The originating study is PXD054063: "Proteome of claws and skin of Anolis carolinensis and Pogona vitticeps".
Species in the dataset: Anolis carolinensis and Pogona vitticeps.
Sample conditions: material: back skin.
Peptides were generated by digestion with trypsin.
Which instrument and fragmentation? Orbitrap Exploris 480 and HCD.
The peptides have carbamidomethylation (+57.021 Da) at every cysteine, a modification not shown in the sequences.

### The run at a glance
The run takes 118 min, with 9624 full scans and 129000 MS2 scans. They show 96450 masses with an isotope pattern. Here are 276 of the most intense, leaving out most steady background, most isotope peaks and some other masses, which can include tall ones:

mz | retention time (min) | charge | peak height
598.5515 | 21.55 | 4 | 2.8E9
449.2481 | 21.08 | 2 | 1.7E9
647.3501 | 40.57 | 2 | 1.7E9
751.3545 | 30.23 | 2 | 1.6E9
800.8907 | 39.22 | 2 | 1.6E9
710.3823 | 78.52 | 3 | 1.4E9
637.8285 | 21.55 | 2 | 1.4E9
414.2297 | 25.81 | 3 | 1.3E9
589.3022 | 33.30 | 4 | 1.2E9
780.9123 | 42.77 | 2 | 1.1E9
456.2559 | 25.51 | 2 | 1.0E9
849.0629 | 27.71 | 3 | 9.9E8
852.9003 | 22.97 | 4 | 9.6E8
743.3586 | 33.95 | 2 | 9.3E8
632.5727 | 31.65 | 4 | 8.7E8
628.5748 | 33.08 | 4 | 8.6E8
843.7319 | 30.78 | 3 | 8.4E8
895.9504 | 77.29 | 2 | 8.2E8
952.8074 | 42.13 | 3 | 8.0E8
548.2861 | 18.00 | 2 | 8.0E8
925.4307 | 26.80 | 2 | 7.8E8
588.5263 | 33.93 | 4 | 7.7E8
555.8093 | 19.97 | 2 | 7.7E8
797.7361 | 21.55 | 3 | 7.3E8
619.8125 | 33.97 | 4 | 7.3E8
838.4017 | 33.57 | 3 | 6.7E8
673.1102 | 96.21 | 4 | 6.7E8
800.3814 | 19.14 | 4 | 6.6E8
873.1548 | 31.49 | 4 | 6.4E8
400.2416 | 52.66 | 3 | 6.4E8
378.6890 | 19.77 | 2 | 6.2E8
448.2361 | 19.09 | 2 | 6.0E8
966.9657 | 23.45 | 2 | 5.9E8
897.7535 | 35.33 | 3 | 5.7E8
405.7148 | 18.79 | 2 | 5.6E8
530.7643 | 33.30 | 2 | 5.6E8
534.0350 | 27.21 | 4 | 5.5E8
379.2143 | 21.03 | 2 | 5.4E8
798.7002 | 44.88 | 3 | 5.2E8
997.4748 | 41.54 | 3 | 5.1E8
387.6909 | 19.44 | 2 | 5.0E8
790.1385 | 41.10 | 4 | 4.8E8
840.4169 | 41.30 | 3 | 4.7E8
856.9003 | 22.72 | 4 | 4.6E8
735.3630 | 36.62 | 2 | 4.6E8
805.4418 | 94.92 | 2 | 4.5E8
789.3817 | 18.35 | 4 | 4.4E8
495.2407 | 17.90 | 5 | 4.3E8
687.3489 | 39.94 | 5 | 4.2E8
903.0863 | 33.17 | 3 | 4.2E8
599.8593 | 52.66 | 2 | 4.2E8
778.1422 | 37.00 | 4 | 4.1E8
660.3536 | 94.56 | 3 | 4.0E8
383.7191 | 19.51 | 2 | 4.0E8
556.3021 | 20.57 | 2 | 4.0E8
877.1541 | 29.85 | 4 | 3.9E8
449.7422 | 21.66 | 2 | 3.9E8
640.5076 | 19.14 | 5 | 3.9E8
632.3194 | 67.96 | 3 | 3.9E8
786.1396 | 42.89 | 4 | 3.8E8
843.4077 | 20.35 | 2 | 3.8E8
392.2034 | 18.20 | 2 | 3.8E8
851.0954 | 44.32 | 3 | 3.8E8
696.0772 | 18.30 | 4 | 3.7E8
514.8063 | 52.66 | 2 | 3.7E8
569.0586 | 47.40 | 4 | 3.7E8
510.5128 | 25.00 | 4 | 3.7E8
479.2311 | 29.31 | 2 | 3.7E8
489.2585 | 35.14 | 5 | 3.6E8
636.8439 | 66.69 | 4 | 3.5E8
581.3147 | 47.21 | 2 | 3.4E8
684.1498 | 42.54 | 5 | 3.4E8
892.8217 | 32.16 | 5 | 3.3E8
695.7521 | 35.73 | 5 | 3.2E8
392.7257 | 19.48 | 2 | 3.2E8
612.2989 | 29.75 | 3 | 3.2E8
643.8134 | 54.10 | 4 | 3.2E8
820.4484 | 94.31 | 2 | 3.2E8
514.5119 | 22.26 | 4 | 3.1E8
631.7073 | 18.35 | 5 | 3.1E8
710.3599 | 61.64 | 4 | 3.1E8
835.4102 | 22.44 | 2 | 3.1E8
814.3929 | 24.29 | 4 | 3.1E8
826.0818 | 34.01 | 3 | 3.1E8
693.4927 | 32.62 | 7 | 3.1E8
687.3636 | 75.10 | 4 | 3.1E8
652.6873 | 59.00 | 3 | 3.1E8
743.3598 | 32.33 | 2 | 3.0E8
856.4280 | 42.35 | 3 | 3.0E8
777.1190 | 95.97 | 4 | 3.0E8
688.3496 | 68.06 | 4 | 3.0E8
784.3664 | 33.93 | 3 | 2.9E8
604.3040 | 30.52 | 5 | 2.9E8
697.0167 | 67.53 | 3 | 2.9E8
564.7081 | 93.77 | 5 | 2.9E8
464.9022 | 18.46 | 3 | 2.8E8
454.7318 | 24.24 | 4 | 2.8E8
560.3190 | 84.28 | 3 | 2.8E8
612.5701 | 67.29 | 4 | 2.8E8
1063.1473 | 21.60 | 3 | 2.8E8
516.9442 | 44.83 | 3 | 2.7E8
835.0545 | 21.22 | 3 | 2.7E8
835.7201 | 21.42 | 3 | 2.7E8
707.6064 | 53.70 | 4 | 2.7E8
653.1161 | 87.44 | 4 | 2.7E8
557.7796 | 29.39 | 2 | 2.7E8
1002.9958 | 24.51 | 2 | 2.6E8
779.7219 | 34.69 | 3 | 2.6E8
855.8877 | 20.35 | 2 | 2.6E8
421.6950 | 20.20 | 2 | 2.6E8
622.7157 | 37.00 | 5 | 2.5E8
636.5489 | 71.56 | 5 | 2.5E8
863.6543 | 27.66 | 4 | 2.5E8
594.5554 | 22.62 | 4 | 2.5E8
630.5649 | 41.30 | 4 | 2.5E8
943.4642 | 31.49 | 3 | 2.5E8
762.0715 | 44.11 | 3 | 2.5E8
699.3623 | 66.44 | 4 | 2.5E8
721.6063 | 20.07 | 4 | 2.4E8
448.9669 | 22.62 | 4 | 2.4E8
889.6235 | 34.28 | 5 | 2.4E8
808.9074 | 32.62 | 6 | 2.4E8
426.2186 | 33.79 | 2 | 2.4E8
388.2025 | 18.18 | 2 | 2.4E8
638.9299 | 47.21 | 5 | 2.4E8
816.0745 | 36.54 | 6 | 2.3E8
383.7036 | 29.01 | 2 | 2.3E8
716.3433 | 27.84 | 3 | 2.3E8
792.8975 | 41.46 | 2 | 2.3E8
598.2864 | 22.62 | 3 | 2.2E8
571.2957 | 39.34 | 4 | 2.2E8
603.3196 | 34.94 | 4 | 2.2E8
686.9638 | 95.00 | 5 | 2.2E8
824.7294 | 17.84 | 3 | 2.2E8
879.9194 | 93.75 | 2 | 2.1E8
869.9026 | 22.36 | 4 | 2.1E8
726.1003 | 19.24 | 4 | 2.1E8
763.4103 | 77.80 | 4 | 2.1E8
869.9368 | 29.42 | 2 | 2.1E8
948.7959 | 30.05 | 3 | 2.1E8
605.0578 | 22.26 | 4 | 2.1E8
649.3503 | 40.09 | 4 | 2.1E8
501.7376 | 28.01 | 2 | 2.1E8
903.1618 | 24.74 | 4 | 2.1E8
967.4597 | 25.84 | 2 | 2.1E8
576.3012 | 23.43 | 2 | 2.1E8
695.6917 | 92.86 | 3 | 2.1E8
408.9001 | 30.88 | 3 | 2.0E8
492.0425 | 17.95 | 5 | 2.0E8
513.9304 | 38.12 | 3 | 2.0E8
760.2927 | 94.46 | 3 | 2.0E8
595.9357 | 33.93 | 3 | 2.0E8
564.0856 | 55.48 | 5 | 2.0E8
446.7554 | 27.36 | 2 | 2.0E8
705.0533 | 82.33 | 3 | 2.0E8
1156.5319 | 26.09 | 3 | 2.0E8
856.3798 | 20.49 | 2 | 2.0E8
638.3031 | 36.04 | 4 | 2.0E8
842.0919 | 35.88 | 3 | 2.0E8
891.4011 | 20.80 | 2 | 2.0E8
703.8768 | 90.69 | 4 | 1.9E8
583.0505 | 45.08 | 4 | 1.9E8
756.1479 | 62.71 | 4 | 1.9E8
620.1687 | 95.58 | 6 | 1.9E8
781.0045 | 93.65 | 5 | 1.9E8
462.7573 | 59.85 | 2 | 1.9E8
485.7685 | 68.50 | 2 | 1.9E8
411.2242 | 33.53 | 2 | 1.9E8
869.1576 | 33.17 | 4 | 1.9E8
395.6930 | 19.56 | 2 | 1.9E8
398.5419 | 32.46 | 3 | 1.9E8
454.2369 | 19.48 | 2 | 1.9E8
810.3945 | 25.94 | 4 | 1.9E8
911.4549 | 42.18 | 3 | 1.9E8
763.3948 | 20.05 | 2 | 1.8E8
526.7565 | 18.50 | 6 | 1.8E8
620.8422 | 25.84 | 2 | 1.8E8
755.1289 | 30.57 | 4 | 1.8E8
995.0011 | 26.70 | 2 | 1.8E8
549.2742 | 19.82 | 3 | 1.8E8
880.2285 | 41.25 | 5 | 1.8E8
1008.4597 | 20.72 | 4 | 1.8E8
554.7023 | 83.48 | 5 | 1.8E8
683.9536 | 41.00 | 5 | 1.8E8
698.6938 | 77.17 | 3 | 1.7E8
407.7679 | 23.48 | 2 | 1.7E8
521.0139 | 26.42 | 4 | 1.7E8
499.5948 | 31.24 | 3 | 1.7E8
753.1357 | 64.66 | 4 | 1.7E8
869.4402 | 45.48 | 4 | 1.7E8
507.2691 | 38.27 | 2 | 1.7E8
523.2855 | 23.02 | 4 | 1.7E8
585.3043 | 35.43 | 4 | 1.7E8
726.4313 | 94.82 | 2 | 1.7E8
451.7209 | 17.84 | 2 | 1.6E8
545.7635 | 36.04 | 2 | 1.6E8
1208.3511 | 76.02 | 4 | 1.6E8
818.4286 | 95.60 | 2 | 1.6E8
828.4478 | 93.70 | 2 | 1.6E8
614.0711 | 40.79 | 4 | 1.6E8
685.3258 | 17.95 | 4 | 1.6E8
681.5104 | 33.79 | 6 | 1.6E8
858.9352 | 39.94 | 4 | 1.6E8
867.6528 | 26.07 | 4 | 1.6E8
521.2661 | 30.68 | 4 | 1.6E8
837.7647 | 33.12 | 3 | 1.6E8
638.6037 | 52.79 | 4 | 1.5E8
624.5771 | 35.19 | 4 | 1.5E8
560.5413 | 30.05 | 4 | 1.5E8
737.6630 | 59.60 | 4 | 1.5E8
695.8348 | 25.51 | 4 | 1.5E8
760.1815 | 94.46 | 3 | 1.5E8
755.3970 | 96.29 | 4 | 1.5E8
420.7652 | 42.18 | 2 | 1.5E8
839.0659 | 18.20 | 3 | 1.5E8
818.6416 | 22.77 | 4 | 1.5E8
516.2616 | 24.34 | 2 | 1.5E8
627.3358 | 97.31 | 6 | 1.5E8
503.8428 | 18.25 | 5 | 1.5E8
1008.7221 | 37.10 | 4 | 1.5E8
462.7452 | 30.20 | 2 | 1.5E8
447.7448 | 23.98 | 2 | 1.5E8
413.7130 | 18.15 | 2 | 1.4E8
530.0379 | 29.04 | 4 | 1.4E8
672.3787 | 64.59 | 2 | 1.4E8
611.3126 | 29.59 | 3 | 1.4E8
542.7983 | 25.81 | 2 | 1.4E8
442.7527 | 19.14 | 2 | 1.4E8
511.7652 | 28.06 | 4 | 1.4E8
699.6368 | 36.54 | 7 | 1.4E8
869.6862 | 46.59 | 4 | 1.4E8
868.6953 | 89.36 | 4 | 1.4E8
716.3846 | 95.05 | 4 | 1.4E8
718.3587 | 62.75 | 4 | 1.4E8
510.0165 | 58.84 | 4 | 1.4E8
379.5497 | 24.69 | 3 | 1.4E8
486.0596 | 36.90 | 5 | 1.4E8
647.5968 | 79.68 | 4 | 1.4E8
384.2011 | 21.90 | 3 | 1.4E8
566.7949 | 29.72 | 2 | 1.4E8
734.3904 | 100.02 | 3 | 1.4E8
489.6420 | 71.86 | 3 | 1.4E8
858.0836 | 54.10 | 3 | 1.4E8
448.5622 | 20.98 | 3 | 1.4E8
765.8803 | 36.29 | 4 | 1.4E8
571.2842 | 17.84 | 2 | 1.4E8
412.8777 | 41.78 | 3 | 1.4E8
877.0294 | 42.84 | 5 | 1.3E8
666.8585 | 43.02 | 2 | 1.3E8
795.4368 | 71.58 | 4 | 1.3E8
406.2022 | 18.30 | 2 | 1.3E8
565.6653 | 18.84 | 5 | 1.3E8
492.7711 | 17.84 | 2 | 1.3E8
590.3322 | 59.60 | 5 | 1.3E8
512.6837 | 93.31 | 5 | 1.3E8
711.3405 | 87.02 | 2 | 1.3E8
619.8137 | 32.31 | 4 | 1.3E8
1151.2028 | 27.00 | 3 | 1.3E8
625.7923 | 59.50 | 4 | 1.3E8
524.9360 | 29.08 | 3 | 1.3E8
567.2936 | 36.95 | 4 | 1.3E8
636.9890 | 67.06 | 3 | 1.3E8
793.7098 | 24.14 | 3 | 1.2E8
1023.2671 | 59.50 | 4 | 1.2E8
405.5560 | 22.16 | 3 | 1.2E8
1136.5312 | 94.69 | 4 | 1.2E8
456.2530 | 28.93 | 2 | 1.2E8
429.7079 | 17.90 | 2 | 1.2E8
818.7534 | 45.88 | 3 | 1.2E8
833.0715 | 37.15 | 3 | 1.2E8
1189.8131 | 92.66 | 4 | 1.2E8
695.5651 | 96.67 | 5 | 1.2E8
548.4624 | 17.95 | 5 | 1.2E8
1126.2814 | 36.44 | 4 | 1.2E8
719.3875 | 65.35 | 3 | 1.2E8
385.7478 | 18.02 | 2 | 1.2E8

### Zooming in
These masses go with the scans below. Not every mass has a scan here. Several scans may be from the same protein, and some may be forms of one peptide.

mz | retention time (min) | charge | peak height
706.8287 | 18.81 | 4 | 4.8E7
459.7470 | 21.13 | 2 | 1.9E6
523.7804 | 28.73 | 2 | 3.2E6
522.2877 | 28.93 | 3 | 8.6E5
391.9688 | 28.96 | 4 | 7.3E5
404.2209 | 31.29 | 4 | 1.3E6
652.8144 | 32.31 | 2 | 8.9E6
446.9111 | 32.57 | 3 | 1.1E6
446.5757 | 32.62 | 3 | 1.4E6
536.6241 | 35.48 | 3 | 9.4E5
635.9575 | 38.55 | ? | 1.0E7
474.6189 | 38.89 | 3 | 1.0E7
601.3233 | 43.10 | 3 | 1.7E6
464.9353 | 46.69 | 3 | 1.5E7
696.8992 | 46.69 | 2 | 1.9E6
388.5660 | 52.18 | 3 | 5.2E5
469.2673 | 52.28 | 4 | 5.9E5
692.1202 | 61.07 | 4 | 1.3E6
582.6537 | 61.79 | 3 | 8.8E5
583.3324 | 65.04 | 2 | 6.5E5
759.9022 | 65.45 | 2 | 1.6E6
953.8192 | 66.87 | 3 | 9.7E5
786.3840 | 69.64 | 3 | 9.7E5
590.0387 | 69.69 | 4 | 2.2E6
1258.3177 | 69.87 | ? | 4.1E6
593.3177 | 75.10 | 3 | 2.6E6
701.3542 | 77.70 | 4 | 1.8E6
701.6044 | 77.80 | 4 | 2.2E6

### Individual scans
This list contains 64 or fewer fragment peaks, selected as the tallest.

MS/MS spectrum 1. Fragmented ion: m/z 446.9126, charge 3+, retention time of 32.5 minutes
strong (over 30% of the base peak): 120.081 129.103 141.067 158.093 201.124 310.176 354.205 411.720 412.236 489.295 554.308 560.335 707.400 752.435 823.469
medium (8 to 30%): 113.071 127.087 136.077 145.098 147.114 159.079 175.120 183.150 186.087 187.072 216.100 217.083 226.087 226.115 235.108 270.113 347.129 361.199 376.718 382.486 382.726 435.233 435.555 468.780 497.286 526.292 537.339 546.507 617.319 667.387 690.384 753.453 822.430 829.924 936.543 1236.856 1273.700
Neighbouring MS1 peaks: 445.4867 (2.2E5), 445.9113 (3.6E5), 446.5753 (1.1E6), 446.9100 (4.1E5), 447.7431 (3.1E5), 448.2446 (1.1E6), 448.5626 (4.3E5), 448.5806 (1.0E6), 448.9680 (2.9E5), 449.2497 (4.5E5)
Matches:
  NATDIASQVKYK selected as M+1 [firm, 98%]
Ion assignments:
| m/z | ion |
|---|---|
| 158.09 | a(2) |
| 823.47 | y(7) |
| 129.10 | y(1)-18 |
| 752.44 | y(6) |
| 412.24 | y(7)^2+ |
| 310.18 | y(2) |
| 376.72 | y(6)^2+ |
| 136.08 | immonium Y |
| 186.09 | b(2) |
| 526.29 | y(9)^2+ |
| 936.54 | y(8) |
| 537.34 | y(4) |
| 147.11 | y(1) |
| 270.11 | b(3)-17 |
| 468.78 | y(8)^2+ |

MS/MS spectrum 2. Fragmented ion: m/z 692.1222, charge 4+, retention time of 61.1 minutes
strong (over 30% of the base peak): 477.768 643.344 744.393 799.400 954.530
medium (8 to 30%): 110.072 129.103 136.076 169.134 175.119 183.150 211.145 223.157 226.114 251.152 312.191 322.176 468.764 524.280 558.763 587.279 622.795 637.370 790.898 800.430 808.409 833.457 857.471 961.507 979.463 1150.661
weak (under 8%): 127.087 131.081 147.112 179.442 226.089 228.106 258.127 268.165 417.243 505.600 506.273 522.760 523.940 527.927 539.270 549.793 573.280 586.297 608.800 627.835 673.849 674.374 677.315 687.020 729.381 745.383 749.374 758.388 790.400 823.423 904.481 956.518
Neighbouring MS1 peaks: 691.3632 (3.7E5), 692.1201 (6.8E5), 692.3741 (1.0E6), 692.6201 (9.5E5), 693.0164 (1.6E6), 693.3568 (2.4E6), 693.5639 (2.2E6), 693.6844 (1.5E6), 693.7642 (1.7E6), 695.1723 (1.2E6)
Matches:
  HISSVLYKENTGQGTPVPLTPEIER [firm, 99%]
Ion assignments:
| m/z | ion |
|---|---|
| 954.53 | y(8) |
| 643.34 | y(5) |
| 477.77 | y(8)^2+ |
| 744.39 | y(6) |
| 799.40 | b(15)-18^2+ |
| 110.07 | immonium H |
| 223.16 | a(2) |
| 251.15 | b(2) |
| 524.28 | b(5) |
| 637.37 | b(6) |
| 800.43 | b(7) |
| 183.15 | internal-PL-28 |
| 211.15 | internal-PL |
| 468.76 | y(8)-18^2+ |
| 322.18 | y(5)^2+ |
| 1150.66 | y(10) |
| 857.47 | y(7) |
| 312.19 | internal-PLT |
| 808.41 | b(15)^2+ |
| 175.12 | y(1) |
| 136.08 | immonium Y |
| 539.27 | b(15)^3+ |
| 506.27 | b(5)-18 |
| 749.37 | b(14)-17^2+ |
| 627.84 | b(11)-18^2+ |
| 417.24 | y(3) |
| 729.38 | b(13)^2+ |
| 505.60 | b(14)^3+ |

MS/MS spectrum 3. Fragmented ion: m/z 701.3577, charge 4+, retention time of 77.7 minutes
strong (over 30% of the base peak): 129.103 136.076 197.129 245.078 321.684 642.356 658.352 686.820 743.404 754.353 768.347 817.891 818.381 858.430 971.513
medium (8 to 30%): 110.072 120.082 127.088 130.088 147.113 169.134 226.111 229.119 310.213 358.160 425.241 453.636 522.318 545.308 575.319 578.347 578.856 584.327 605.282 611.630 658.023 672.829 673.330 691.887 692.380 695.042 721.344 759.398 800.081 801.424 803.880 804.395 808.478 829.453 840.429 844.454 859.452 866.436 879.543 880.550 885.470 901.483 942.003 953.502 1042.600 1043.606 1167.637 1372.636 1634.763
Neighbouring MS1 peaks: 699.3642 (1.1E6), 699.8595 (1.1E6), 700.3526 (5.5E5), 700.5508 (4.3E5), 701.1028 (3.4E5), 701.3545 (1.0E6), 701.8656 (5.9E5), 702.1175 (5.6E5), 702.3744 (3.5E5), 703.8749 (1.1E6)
Matches:
  YKEEAERTMAYYVPVLDTPEIQR selected as M+1 [good, 90%]
Ion assignments:
| m/z | ion |
|---|---|
| 768.35 | b(12)^2+ |
| 642.36 | y(5) |
| 136.08 | immonium Y |
| 686.82 | b(11)^2+ |
| 858.43 | y(7) |
| 817.89 | b(13)^2+ |
| 743.40 | y(6) |
| 971.51 | y(8) |
| 321.68 | y(5)^2+ |
| 197.13 | internal-VP |
| 169.13 | internal-VP-28 |
| 425.24 | internal-PVLD |
| 605.28 | b(10)^2+ |
| 953.50 | y(8)-18 |
| 584.33 | y(10)^2+ |
| 1634.76 | b(13) |
| 1167.64 | y(10) |
| 545.31 | y(4) |
| 310.21 | internal-PVL |
| 229.12 | internal-LD |
| 840.43 | y(7)-18 |
| 1372.64 | b(11) |
| 575.32 | y(10)-18^2+ |

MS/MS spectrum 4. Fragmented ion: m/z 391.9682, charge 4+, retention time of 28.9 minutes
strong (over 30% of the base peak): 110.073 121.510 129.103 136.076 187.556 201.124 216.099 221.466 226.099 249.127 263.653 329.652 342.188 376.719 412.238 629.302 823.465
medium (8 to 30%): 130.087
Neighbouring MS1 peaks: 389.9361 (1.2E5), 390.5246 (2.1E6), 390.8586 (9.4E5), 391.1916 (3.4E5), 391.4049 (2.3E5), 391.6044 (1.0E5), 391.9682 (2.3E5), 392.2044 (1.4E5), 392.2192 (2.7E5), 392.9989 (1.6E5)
Matches:
  ARNATDIASQVKYK [good, 90%]
Ion assignments:
| m/z | ion |
|---|---|
| 129.10 | y(1)-18 |
| 412.24 | y(7)^2+ |
| 136.08 | immonium Y |
| 823.47 | y(7) |
| 342.19 | b(3) |
| 249.13 | b(5)-17^2+ |
| 629.30 | b(6) |
| 216.10 | internal-SQ |
| 376.72 | y(6)^2+ |
| 130.09 | y(1)-17 |

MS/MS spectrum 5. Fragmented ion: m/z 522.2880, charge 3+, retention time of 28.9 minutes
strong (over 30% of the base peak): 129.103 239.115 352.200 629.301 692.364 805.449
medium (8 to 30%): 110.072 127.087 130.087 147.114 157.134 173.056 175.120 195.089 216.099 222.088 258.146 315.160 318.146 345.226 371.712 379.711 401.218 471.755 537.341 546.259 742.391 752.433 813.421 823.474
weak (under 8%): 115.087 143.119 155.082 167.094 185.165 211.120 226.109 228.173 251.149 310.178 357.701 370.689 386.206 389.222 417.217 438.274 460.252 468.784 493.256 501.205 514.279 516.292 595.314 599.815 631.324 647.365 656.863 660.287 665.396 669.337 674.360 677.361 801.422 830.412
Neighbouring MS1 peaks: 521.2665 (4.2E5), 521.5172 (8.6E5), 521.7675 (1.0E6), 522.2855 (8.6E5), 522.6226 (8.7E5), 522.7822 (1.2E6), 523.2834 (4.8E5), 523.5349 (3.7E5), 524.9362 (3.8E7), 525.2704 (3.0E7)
Matches:
  ARNATDIASQVKYK [firm, 99%]
Ion assignments:
| m/z | ion |
|---|---|
| 629.30 | b(6) |
| 805.45 | y(7)-18 |
| 129.10 | y(1)-18 |
| 742.39 | b(7) |
| 752.43 | y(6) |
| 823.47 | y(7) |
| 147.11 | y(1) |
| 537.34 | y(4) |
| 130.09 | y(1)-17 |
| 813.42 | b(8) |
| 315.16 | b(6)^2+ |
| 438.27 | y(3) |
| 211.12 | b(2)-17 |
| 386.21 | internal-ASQV |
| 468.78 | y(8)^2+ |
| 516.29 | parent-18^3+ |
| 514.28 | b(5) |
| 665.40 | y(5) |
| 310.18 | y(2) |
Probable second peptide in the scan: THLPGYVEK, charge 2, m/z 522.28; its peaks: b(2) 239.12, b(3) 352.20, y(5) 595.31, b(6) 669.34, y(6) 692.36

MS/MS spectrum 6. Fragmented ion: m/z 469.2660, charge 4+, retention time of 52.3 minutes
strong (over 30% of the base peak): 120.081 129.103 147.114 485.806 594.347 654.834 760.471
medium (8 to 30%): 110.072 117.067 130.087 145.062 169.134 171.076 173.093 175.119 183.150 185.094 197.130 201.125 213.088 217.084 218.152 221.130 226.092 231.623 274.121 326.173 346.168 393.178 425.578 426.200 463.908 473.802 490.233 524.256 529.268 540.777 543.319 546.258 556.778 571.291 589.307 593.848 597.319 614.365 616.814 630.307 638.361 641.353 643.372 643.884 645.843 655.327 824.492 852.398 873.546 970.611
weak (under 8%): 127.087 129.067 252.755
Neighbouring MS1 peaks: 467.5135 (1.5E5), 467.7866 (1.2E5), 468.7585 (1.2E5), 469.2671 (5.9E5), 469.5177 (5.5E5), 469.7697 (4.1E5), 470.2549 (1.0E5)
Matches:
  GSFTPVVTDPITERVKK [firm, 99%]
Ion assignments:
| m/z | ion |
|---|---|
| 485.81 | y(8)^2+ |
| 120.08 | immonium F |
| 129.10 | y(1)-18 |
| 147.11 | y(1) |
| 594.35 | y(10)^2+ 13C |
| 760.47 | y(6) |
| 213.09 | internal-DP |
| 970.61 | y(8) |
| 169.13 | internal-PV-28 |
| 593.85 | y(10)^2+ |
| 130.09 | y(1)-17 |
| 393.18 | b(4) |
| 643.37 | y(11)^2+ |
| 543.32 | y(9)^2+ |
| 589.31 | b(6) |
| 117.07 | a(2) |
| 873.55 | y(7) |
| 217.08 | internal-TD |
| 490.23 | b(5) |
| 185.09 | internal-DP-28 |
| 197.13 | internal-PV |
| 145.06 | b(2) |
| 201.13 | internal-VT |
| 571.29 | b(6)-18 |
| 326.17 | internal-DPI |
| 274.12 | b(3)-18 |

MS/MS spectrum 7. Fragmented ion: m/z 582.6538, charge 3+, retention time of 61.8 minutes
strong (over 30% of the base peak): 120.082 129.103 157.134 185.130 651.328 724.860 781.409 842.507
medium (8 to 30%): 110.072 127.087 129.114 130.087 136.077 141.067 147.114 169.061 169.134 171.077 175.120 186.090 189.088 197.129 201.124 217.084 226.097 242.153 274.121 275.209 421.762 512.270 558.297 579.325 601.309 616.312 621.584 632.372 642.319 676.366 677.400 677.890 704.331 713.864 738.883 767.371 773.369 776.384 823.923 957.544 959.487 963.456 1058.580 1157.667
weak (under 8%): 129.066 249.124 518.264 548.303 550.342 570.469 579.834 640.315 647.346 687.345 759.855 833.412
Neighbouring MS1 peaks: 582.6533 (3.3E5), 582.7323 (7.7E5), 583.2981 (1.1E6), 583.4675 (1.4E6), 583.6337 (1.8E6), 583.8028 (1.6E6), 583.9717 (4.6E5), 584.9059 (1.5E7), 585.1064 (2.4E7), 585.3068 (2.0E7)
Relative to scan 6, the neutral mass is about 128.10 Da lighter. The peaks in common include that scan's y(1). Shifted by that mass, divided by the ion's charge: scan 6's y(6) to 632.37 (y(5) here), y(8) to 842.51 (y(7) here), y(8)^2+ to 421.76 (y(7)^2+ here), y(11)^2+ to 579.33 (y(10)^2+ here).
Matches:
  GSFTPVVTDPITERVK [good, 90%]
Ion assignments:
| m/z | ion |
|---|---|
| 129.10 | y(1)-18 |
| 120.08 | immonium F |
| 842.51 | y(7) |
| 677.40 | y(12)^2+ |
| 632.37 | y(5) |
| 1058.58 | y(9) |
| 274.12 | b(3)-18 |
| 1157.67 | y(10) |
| 147.11 | y(1) |
| 130.09 | y(1)-17 |
| 421.76 | y(7)^2+ |
| 579.33 | y(10)^2+ |
| 957.54 | y(8) |
| 129.11 | immonium R |

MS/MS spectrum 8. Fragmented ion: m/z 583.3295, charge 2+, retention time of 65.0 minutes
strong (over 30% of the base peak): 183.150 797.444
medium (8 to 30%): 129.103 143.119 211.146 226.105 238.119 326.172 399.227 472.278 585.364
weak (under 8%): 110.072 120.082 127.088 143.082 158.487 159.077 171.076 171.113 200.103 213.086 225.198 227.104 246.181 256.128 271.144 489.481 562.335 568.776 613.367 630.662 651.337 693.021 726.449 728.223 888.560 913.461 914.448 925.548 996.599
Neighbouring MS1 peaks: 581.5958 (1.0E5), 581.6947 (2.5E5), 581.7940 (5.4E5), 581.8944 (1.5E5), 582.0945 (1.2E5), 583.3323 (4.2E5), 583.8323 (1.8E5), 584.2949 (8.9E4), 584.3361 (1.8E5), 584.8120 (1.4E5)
Matches:
  GTPIPDLPEVK [firm, 99%]
Ion assignments:
| m/z | ion |
|---|---|
| 797.44 | y(7) |
| 183.15 | internal-PI-28 |
| 399.23 | y(7)^2+ |
| 238.12 | b(3)-18 |
| 585.36 | y(5) |
| 472.28 | y(4) |
| 211.15 | internal-PI |
| 129.10 | y(1)-18 |
| 326.17 | internal-IPD |
| 159.08 | b(2) |
| 213.09 | internal-PD |
| 227.10 | internal-PE |
| 651.34 | internal-PDLPEV |
| 246.18 | y(2) |
| 256.13 | b(3) |

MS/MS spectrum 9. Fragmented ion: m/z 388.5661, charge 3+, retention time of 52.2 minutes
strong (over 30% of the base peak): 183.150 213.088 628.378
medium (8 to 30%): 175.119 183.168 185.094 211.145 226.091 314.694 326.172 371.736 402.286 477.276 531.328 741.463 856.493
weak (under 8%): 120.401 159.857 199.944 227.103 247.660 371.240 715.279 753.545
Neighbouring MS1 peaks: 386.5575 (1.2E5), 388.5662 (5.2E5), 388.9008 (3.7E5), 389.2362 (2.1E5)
Matches:
  PIPDLPEVKR [firm, 99%]
Ion assignments:
| m/z | ion |
|---|---|
| 183.15 | a(2) |
| 628.38 | y(5) |
| 213.09 | internal-PD |
| 314.69 | y(5)^2+ |
| 477.28 | y(8)^2+ |
| 741.46 | y(6) |
| 856.49 | y(7) |
| 326.17 | internal-IPD |
| 211.15 | b(2) |
| 185.09 | internal-PD-28 |
| 531.33 | y(4) |
| 175.12 | y(1) |
| 402.29 | y(3) |
| 371.24 | y(6)^2+ |
| 227.10 | internal-PE |

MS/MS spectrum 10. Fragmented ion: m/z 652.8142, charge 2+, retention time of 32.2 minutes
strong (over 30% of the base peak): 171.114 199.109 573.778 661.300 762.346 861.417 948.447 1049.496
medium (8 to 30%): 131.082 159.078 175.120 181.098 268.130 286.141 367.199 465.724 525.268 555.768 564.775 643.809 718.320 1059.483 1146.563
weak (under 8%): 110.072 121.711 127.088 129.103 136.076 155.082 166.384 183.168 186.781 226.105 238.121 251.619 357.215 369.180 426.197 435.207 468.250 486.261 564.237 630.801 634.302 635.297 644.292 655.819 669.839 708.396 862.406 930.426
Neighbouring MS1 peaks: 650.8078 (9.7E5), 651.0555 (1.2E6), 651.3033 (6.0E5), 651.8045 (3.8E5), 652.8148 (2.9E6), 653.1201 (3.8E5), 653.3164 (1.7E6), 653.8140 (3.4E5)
Matches:
  GTPTSVTPEMER [firm, 99%]
Ion assignments:
| m/z | ion |
|---|---|
| 948.45 | y(8) |
| 762.35 | y(6) |
| 661.30 | y(5) |
| 1049.50 | y(9) |
| 861.42 | y(7) |
| 573.78 | y(10)^2+ |
| 199.11 | internal-TP |
| 171.11 | internal-TP-28 |
| 1146.56 | y(10) |
| 268.13 | internal-PTS-18 |
| 181.10 | internal-TP-18 |
| 286.14 | internal-PTS |
| 465.72 | y(8)-18^2+ |
| 175.12 | y(1) |
| 131.08 | a(2) |
| 159.08 | b(2) |
| 643.81 | parent-18^2+ |
| 525.27 | b(6)-18 |
| 564.78 | y(10)-18^2+ |
| 486.26 | internal-PTSVT |
| 930.43 | y(8)-18 |
| 644.29 | parent-17^2+ |
| 435.21 | y(3) |
| 238.12 | b(3)-18 |
| 564.24 | y(4) |
| 426.20 | b(5)-18 |

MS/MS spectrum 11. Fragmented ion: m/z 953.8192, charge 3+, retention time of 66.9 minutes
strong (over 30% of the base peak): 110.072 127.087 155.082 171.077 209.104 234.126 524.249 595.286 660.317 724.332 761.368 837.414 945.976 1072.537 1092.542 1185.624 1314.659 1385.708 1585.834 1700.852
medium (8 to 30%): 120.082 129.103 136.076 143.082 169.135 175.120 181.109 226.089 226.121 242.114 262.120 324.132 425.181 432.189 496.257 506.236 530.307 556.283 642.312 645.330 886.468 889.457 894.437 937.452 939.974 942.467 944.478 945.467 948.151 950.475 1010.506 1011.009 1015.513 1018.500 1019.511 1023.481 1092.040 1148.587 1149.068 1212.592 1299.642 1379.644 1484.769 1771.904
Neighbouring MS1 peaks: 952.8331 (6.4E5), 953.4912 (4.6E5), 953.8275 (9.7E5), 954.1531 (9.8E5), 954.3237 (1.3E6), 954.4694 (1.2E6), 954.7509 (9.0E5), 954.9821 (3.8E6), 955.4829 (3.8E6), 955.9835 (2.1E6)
Matches:
  NFSTILYKEDIGTGTSIEKTPEMQR selected as M+1 [good, 90%]
Ion assignments:
| m/z | ion |
|---|---|
| 660.32 | y(5) |
| 1092.54 | y(19)^2+ 13C |
| 234.13 | a(2) |
| 761.37 | y(6) |
| 262.12 | b(2) |
| 1011.01 | y(18)^2+ 13C |
| 432.19 | b(4)-18 |
| 175.12 | y(1) |
| 1092.04 | y(19)^2+ |
| 1019.51 | y(8) 13C |
| 1148.59 | b(21)^2+ |
| 1018.50 | y(8) |
| 889.46 | y(7) |
| 937.45 | y(17)-18^2+ |
| 1010.51 | y(18)^2+ |
| 120.08 | immonium F |
| 642.31 | y(5)-18 |
| 136.08 | immonium Y |

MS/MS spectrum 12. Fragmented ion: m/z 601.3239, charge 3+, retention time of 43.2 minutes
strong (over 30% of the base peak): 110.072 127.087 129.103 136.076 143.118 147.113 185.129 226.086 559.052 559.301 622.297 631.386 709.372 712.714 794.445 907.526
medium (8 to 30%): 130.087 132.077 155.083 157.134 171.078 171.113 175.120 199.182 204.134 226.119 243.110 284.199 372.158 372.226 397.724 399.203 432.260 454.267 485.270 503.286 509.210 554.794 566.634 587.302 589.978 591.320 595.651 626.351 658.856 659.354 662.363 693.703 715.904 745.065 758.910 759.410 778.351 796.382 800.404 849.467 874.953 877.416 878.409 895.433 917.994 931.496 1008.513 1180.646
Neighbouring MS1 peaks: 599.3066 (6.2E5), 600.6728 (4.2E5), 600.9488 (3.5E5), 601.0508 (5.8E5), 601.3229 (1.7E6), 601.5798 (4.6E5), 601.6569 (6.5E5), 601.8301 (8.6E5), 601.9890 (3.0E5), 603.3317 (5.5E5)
Matches:
  NQEHISSVLYKEGLGK [firm, 99%]
Ion assignments:
| m/z | ion |
|---|---|
| 129.10 | y(1)-18 |
| 794.45 | y(7) |
| 136.08 | immonium Y |
| 631.39 | y(6) |
| 147.11 | y(1) |
| 226.09 | b(2)-17 |
| 907.53 | y(8) |
| 110.07 | immonium H |
| 622.30 | b(5) |
| 143.12 | internal-GL-28 |
| 503.29 | y(5) |
| 715.90 | y(13)^2+ |
| 130.09 | y(1)-17 |
| 877.42 | b(8)-18 |
| 895.43 | b(8) |
| 1008.51 | b(9) |
| 778.35 | b(7)-18 |
| 243.11 | b(2) |
| 1180.65 | y(11) |
| 878.41 | b(8)-17 |
| 595.65 | parent-17^3+ |
| 509.21 | b(4) |
| 485.27 | y(5)-18 |
| 171.11 | internal-GL |
| 454.27 | y(8)^2+ |
| 204.13 | y(2) |
| 397.72 | y(7)^2+ |
| 372.16 | b(3) |

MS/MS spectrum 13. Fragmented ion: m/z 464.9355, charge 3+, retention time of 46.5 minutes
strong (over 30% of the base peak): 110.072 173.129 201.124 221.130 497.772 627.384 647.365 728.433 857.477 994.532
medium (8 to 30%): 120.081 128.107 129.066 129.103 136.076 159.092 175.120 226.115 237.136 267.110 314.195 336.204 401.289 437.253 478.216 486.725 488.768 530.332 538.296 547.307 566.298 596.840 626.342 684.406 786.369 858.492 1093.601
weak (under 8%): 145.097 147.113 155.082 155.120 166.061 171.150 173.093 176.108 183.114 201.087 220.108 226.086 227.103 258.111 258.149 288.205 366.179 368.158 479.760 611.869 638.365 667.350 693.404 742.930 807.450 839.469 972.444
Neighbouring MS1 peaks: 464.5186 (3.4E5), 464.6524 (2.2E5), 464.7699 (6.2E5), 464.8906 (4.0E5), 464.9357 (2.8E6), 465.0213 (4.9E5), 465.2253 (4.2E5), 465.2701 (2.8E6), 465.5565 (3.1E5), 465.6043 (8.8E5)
Matches:
  VTVVHETPEILR [firm, 99%]
Ion assignments:
| m/z | ion |
|---|---|
| 497.77 | y(8)^2+ |
| 857.48 | y(7) |
| 627.38 | y(5) |
| 110.07 | immonium H |
| 173.13 | a(2) |
| 728.43 | y(6) |
| 201.12 | b(2) |
| 994.53 | y(8) |
| 647.37 | y(11)^2+ |
| 547.31 | y(9)^2+ |
| 267.11 | internal-HE |
| 175.12 | y(1) |
| 237.14 | internal-VH |
| 401.29 | y(3) |
| 488.77 | y(8)-18^2+ |
| 314.20 | y(5)^2+ |
| 437.25 | internal-TVVH |
| 530.33 | y(4) |
| 596.84 | y(10)^2+ |
| 538.30 | y(9)-18^2+ |
| 1093.60 | y(9) |
| 336.20 | internal-VVH |
| 288.21 | y(2) |
| 839.47 | y(7)-18 |
| 366.18 | internal-VHE |
| 227.10 | internal-PE |
| 368.16 | internal-HET |
| 638.37 | y(11)-18^2+ |
| 183.11 | b(2)-18 |

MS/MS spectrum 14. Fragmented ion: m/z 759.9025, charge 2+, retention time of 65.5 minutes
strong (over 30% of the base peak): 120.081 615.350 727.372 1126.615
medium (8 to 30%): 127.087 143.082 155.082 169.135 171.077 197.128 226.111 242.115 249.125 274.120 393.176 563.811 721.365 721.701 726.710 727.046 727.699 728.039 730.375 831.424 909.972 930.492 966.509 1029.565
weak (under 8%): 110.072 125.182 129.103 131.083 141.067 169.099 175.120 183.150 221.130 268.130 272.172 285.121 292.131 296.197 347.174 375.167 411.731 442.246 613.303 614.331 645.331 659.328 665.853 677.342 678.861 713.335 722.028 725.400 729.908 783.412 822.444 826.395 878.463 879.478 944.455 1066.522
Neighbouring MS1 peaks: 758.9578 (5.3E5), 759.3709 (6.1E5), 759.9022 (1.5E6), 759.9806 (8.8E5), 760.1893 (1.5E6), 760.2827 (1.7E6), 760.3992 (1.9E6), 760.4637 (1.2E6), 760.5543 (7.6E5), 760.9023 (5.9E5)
Matches:
  GSFTPVVTDPITER [good, 90%]
Ion assignments:
| m/z | ion |
|---|---|
| 1126.62 | y(10) |
| 615.35 | y(5) |
| 120.08 | immonium F |
| 930.49 | y(8) |
| 831.42 | y(7) |
| 274.12 | b(3)-18 |
| 169.14 | internal-PV-28 |
| 1029.57 | y(9) |
| 563.81 | y(10)^2+ |
| 197.13 | internal-PV |
| 393.18 | b(4) |
| 249.13 | internal-FT |
| 730.38 | y(6) |
| 375.17 | b(4)-18 |
| 221.13 | internal-FT-28 |
| 296.20 | internal-PVV |
| 614.33 | y(11)^2+ |
| 678.86 | y(12)-18^2+ |
| 175.12 | y(1) |
| 292.13 | b(3) |

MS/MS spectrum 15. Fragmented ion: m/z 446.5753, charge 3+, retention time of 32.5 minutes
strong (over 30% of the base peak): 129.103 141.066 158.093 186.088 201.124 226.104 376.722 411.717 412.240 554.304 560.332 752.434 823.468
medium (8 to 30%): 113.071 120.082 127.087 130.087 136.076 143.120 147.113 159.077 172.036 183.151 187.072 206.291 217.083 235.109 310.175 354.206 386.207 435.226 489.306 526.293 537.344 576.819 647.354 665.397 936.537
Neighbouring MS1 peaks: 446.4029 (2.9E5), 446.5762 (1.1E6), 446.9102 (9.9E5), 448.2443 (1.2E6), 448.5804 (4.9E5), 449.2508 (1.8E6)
Relative to scan 5, this peptide measures about 227.14 Da lighter. Shared peaks include that scan's y(1), y(2), y(4), y(5), y(6) and y(7).
Matches:
  NATDIASQVKYK [firm, 99%]
Ion assignments:
| m/z | ion |
|---|---|
| 823.47 | y(7) |
| 158.09 | a(2) |
| 129.10 | y(1)-18 |
| 752.43 | y(6) |
| 412.24 | y(7)^2+ |
| 141.07 | internal-AS-18 |
| 186.09 | b(2) |
| 376.72 | y(6)^2+ |
| 130.09 | y(1)-17 |
| 217.08 | internal-TD |
| 526.29 | y(9)^2+ |
| 537.34 | y(4) |
| 159.08 | internal-AS |
| 665.40 | y(5) |
| 386.21 | internal-ASQV |
| 136.08 | immonium Y |
| 936.54 | y(8) |
| 310.18 | y(2) |
| 576.82 | y(10)^2+ |
| 147.11 | y(1) |

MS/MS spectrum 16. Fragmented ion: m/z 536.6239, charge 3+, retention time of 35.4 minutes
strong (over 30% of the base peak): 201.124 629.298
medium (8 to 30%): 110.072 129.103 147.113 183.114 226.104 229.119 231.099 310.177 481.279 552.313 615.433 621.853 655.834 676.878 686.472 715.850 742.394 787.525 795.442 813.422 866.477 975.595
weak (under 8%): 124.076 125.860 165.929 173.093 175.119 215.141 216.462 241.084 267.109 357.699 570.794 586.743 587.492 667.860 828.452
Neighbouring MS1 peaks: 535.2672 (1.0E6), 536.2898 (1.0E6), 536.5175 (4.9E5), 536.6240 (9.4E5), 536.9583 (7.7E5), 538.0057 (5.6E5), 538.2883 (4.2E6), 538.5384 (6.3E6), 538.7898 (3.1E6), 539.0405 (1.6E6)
Matches:
  ARNATDIASQVK(+43.01)YK [tentative, 40%]
Ion assignments:
| m/z | ion |
|---|---|
| 629.30 | b(6) |
| 129.10 | y(1)-18 |
| 742.39 | b(7) |
| 795.44 | y(6) |
| 310.18 | y(2) |
| 866.48 | y(7) |
| 147.11 | y(1) |
| 813.42 | b(8) |
| 481.28 | y(3) |

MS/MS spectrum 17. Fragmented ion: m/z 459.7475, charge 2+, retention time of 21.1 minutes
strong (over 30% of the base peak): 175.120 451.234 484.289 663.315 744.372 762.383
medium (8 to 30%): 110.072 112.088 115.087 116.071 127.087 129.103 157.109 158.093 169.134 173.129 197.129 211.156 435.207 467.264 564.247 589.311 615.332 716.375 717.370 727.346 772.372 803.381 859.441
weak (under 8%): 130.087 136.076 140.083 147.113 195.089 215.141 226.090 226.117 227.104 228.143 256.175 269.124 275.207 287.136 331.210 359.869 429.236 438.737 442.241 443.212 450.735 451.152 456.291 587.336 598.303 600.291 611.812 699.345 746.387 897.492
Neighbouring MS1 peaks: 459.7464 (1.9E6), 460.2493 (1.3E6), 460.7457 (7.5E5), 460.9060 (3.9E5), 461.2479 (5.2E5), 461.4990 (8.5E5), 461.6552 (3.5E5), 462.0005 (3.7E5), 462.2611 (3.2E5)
Matches:
  RVVEMER [firm, 99%]
Ion assignments:
| m/z | ion |
|---|---|
| 451.23 | parent-17^2+ |
| 175.12 | y(1) |
| 762.38 | y(6) |
| 744.37 | b(6) |
| 484.29 | b(4) |
| 663.32 | y(5) |
| 716.38 | a(6) |
| 615.33 | b(5) |
| 112.09 | immonium R-17 |
| 435.21 | y(3) |
| 158.09 | y(1)-17 |
| 157.11 | y(1)-18 |
| 467.26 | b(4)-17 |
| 564.25 | y(4) |
| 727.35 | b(6)-17 |
| 287.14 | y(2)-17 |
| 587.34 | a(5) |
| 598.30 | b(5)-17 |
| 456.29 | a(4) |
| 450.74 | parent-18^2+ |
| 256.18 | b(2) |

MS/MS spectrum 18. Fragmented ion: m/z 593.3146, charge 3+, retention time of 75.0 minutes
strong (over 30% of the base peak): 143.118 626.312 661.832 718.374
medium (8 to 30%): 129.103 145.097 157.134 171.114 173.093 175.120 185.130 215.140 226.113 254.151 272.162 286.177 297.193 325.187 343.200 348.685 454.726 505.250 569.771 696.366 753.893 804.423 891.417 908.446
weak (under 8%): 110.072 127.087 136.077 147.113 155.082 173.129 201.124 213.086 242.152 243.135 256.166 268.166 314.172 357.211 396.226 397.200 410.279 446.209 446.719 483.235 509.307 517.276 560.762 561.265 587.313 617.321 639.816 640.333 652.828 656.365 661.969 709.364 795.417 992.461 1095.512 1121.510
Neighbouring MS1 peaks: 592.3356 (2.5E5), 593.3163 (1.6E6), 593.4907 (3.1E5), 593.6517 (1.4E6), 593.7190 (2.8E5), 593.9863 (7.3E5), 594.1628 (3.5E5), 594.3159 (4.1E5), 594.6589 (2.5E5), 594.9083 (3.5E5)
Matches:
  GLTALALETPDYMRAR [firm, 99%]
Ion assignments:
| m/z | ion |
|---|---|
| 661.83 | y(11)^2+ |
| 718.37 | y(12)^2+ |
| 626.31 | y(10)^2+ |
| 143.12 | a(2) |
| 804.42 | y(14)^2+ |
| 505.25 | y(8)^2+ |
| 348.69 | y(5)^2+ |
| 753.89 | y(13)^2+ |
| 254.15 | b(3)-18 |
| 325.19 | b(4)-18 |
| 171.11 | b(2) |
| 569.77 | y(9)^2+ |
| 173.09 | internal-TA |
| 696.37 | y(5) |
| 891.42 | y(7)-17 |
| 157.13 | internal-AL-28 |
| 185.13 | internal-AL |
| 454.73 | y(7)^2+ |
| 908.45 | y(7) |
| 272.16 | b(3) |
| 175.12 | y(1) |
| 286.18 | internal-LTA |
| 343.20 | b(4) |
| 145.10 | internal-TA-28 |
| 215.14 | internal-LT |
| 243.14 | internal-LE |
| 795.42 | y(14)-18^2+ |
| 992.46 | y(8)-17 |
| 446.21 | y(7)-17^2+ |
| 709.36 | y(12)-18^2+ |
| 136.08 | immonium Y |
| 268.17 | internal-LTA-18 |
| 587.31 | parent-18^3+ |
| 1121.51 | y(9)-17 |
| 213.09 | internal-PD |
| 314.17 | internal-ALE |
| 560.76 | y(9)-18^2+ |
| 256.17 | internal-ALA |
| 509.31 | b(6)-18 |
| 155.08 | internal-TA-18 |
| 652.83 | y(11)-18^2+ |

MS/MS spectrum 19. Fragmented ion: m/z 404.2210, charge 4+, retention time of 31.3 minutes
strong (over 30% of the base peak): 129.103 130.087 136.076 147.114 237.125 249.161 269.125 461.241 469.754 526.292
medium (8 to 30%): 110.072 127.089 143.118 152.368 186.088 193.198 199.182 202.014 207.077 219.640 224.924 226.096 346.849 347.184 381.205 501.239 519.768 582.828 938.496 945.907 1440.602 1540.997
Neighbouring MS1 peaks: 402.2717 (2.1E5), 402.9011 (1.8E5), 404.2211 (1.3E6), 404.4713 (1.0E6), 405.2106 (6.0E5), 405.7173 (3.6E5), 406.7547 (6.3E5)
Matches:
  NATYILNEKEYKK [firm, 99%]
Ion assignments:
| m/z | ion |
|---|---|
| 526.29 | y(8)^2+ |
| 129.10 | y(1)-18 |
| 136.08 | immonium Y |
| 469.75 | y(7)^2+ |
| 147.11 | y(1) |
| 461.24 | y(7)-17^2+ |
| 130.09 | y(1)-17 |
| 269.13 | b(3)-18 |
| 582.83 | y(9)^2+ |
| 186.09 | b(2) |
| 938.50 | y(7) |
| 219.64 | y(3)^2+ |

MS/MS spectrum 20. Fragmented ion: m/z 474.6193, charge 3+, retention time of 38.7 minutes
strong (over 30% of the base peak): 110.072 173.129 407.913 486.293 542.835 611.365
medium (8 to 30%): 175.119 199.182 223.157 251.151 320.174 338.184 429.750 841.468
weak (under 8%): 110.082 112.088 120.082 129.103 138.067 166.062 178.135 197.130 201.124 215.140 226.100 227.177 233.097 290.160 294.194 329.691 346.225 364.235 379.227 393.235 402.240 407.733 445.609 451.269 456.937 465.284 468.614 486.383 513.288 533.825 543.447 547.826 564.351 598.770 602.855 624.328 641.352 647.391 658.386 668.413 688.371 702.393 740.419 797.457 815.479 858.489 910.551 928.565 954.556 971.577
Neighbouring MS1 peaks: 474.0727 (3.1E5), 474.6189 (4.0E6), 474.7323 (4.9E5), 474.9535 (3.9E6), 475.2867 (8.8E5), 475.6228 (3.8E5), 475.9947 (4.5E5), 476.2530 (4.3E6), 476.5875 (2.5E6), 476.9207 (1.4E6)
Matches:
  SLHLITVQAQRR [firm, 99%]
Ion assignments:
| m/z | ion |
|---|---|
| 542.84 | y(9)^2+ |
| 486.29 | y(8)^2+ |
| 407.91 | y(10)^3+ |
| 110.07 | immonium H |
| 611.37 | y(10)^2+ |
| 173.13 | a(2) |
| 338.18 | b(3) |
| 251.15 | internal-LH |
| 429.75 | y(7)^2+ |
| 223.16 | internal-LH-28 |
| 175.12 | y(1) |
| 320.17 | b(3)-18 |
| 841.47 | y(7)-17 |
| 199.18 | internal-LI-28 |
| 641.35 | y(5)-17 |
| 513.29 | y(4)-17 |
| 954.56 | y(8)-17 |
| 740.42 | y(6)-17 |
| 602.86 | y(10)-17^2+ |
| 451.27 | b(4) |
| 533.83 | y(9)-18^2+ |
| 227.18 | internal-LI |
| 445.61 | y(11)^3+ |
| 215.14 | internal-IT |
| 858.49 | y(7) |
| 201.12 | b(2) |
| 364.24 | internal-LHL |
| 112.09 | immonium R-17 |
| 468.61 | parent-18^3+ |
| 379.23 | y(6)^2+ |
| 564.35 | b(5) |
| 329.69 | y(5)^2+ |
| 197.13 | internal-IT-18 |
| 971.58 | y(8) |
| 465.28 | internal-HLIT |
| 647.39 | b(6)-18 |

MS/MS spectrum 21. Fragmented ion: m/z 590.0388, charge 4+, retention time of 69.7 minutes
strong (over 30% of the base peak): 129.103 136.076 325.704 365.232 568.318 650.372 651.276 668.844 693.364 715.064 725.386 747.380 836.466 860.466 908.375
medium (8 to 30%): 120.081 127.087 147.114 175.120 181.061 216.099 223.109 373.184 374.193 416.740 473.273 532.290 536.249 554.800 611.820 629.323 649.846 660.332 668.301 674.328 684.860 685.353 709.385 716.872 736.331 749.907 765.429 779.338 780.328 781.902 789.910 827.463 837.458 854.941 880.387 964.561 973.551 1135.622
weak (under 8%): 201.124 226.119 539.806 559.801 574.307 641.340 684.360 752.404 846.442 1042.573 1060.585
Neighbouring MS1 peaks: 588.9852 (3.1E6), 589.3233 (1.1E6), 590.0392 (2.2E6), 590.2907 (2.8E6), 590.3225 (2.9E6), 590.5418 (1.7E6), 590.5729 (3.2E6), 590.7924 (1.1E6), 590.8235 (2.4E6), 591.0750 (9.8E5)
Matches:
  RTDYDQELNNYTDLRVWR [firm, 99%]
Ion assignments:
| m/z | ion |
|---|---|
| 668.84 | y(10)^2+ |
| 136.08 | immonium Y |
| 365.23 | y(5)^2+ |
| 651.28 | b(5) |
| 908.38 | b(7) |
| 725.39 | y(11)^2+ |
| 660.33 | y(10)-17^2+ |
| 779.34 | b(6) |
| 373.18 | b(3) |
| 611.82 | y(9)^2+ |
| 536.25 | b(4) |
| 554.80 | y(8)^2+ |
| 175.12 | y(1) |
| 789.91 | y(12)^2+ |
| 716.87 | y(11)-17^2+ |
| 473.27 | y(7)^2+ |
| 880.39 | a(7) |
| 827.46 | y(6)-17 |

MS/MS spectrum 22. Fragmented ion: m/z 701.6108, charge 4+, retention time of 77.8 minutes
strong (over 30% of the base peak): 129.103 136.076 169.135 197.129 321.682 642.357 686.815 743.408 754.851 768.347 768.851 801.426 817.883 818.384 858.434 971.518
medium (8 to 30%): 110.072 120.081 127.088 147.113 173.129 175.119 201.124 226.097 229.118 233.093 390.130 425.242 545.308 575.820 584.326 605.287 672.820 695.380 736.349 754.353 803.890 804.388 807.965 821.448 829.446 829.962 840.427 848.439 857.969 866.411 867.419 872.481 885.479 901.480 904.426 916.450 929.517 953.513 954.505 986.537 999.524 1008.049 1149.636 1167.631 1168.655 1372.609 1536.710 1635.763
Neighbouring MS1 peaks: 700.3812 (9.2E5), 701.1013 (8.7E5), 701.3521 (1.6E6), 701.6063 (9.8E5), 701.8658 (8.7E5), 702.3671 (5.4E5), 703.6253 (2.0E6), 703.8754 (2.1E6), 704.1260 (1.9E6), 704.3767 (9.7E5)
Matches:
  YKEEAERTMAYYVPVLDTPEIQR selected as M+2 [good, 90%]
Ion assignments:
| m/z | ion |
|---|---|
| 768.85 | b(12)^2+ 13C |
| 136.08 | immonium Y |
| 642.36 | y(5) |
| 818.38 | b(13)^2+ 13C |
| 768.35 | b(12)^2+ |
| 686.82 | b(11)^2+ |
| 858.43 | y(7) |
| 817.88 | b(13)^2+ |
| 743.41 | y(6) |
| 971.52 | y(8) |
| 197.13 | internal-VP |
| 169.14 | internal-VP-28 |
| 321.68 | y(5)^2+ |
| 605.29 | b(10)^2+ |
| 425.24 | internal-PVLD |
| 201.12 | internal-LD-28 |
| 1167.63 | y(10) |
| 840.43 | y(7)-18 |
| 954.51 | y(8)-17 |
| 229.12 | internal-LD |
| 953.51 | y(8)-18 |
| 584.33 | y(10)^2+ |
| 1372.61 | b(11) |
| 545.31 | y(4) |
| 175.12 | y(1) |
| 1149.64 | y(10)-18 |
| 866.41 | b(14)^2+ |

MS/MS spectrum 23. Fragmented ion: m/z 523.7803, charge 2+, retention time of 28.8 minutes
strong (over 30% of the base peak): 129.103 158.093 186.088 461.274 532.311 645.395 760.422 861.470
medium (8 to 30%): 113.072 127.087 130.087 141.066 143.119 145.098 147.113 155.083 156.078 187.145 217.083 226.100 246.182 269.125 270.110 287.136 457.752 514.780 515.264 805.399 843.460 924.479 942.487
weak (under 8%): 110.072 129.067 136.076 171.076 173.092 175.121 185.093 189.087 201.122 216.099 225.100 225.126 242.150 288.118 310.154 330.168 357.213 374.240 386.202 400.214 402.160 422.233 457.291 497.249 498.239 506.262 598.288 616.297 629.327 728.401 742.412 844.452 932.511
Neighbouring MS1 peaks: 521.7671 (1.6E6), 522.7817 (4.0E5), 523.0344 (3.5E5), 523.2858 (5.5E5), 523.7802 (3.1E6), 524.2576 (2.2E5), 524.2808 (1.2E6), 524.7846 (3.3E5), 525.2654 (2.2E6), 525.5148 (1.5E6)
Against scan 15, this peptide measures about 291.16 Da lighter. Shared peaks include scan 15's b(2) and y(1). Shifted by that mass: scan 15's y(4) to 246.18 (y(2) here), y(5) to 374.24 (y(3) here), y(6) to 461.27 (y(4) here), y(7) to 532.31 (y(5) here).
Matches:
  NATDIASQVK [firm, 99%]
Ion assignments:
| m/z | ion |
|---|---|
| 158.09 | a(2) |
| 861.47 | y(8) |
| 760.42 | y(7) |
| 532.31 | y(5) |
| 186.09 | b(2) |
| 645.40 | y(6) |
| 129.10 | y(1)-18 |
| 461.27 | y(4) |
| 147.11 | y(1) |
| 287.14 | b(3) |
| 155.08 | internal-AT-18 |
| 246.18 | y(2) |
| 269.13 | b(3)-18 |
| 515.26 | parent-17^2+ |
| 270.11 | b(3)-17 |
| 457.75 | y(9)-18^2+ |
| 843.46 | y(8)-18 |
| 130.09 | y(1)-17 |
| 145.10 | internal-AT-28 |
| 217.08 | internal-TD |
| 844.45 | y(8)-17 |
| 216.10 | internal-SQ |
| 357.21 | y(3)-17 |
| 402.16 | b(4) |
| 932.51 | y(9) |
| 374.24 | y(3) |
| 422.23 | y(8)-18^2+ |
| 173.09 | internal-AT |
| 386.20 | internal-ASQV |
| 189.09 | internal-TD-28 |
| 330.17 | internal-TDI |
| 742.41 | y(7)-18 |
| 288.12 | internal-ATD |

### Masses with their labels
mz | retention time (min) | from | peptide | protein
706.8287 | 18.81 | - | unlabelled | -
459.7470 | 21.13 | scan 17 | RVVEMER | NEB
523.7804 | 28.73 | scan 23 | NATDIASQVK | NEB
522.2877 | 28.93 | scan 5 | ARNATDIASQVKYK | NEB
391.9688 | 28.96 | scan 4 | ARNATDIASQVKYK | NEB
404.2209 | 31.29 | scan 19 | NATYILNEKEYKK | NEB
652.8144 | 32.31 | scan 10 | GTPTSVTPEMER | NEB
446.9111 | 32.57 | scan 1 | NATDIASQVKYK selected as M+1 | NEB
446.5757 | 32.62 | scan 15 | NATDIASQVKYK | NEB
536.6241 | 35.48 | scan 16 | ARNATDIASQVK(+43.01)YK (only a guess) | NEB, if the peptide is right
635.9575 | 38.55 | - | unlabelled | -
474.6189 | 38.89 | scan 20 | SLHLITVQAQRR | NEB
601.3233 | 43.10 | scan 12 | NQEHISSVLYKEGLGK | NEB
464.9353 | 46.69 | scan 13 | VTVVHETPEILR | NEB
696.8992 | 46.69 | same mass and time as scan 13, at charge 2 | VTVVHETPEILR | NEB
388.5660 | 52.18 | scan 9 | PIPDLPEVKR | NEB
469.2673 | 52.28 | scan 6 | GSFTPVVTDPITERVKK | NEB
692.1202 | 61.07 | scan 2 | HISSVLYKENTGQGTPVPLTPEIER | NEB
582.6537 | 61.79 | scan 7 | GSFTPVVTDPITERVK | NEB
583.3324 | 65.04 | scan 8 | GTPIPDLPEVK | NEB
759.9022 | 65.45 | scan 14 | GSFTPVVTDPITER | NEB
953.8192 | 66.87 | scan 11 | NFSTILYKEDIGTGTSIEKTPEMQR selected as M+1 | NEB
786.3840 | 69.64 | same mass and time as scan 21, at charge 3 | RTDYDQELNNYTDLRVWR | NEB
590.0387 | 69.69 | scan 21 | RTDYDQELNNYTDLRVWR | NEB
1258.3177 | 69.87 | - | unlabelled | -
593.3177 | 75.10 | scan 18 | GLTALALETPDYMRAR | NEB
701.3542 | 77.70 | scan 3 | YKEEAERTMAYYVPVLDTPEIQR selected as M+1 | NEB
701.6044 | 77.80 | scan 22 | YKEEAERTMAYYVPVLDTPEIQR selected as M+2 | NEB

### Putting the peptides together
- Scans 1, 2, 3, 4, 5, 6, 7, 8, 9, 10, 11, 12, 13, 14, 15, 17, 18, 19, 20, 21, 22 and 23: 19 peptides of Nebulin isoform X1 (NEB, A0ABM5F1Q5). These scans cover residues 6517-6529, 6539-6566, 6600-6622, 6646-6657, 6664-6688, 6708-6719, 6726-6750, 6878-6893, 6987-6998, 7056-7072, 7088-7094, 7096-7113 and 7133-7144 of its 7282 residues. Scan 16 may belong here too.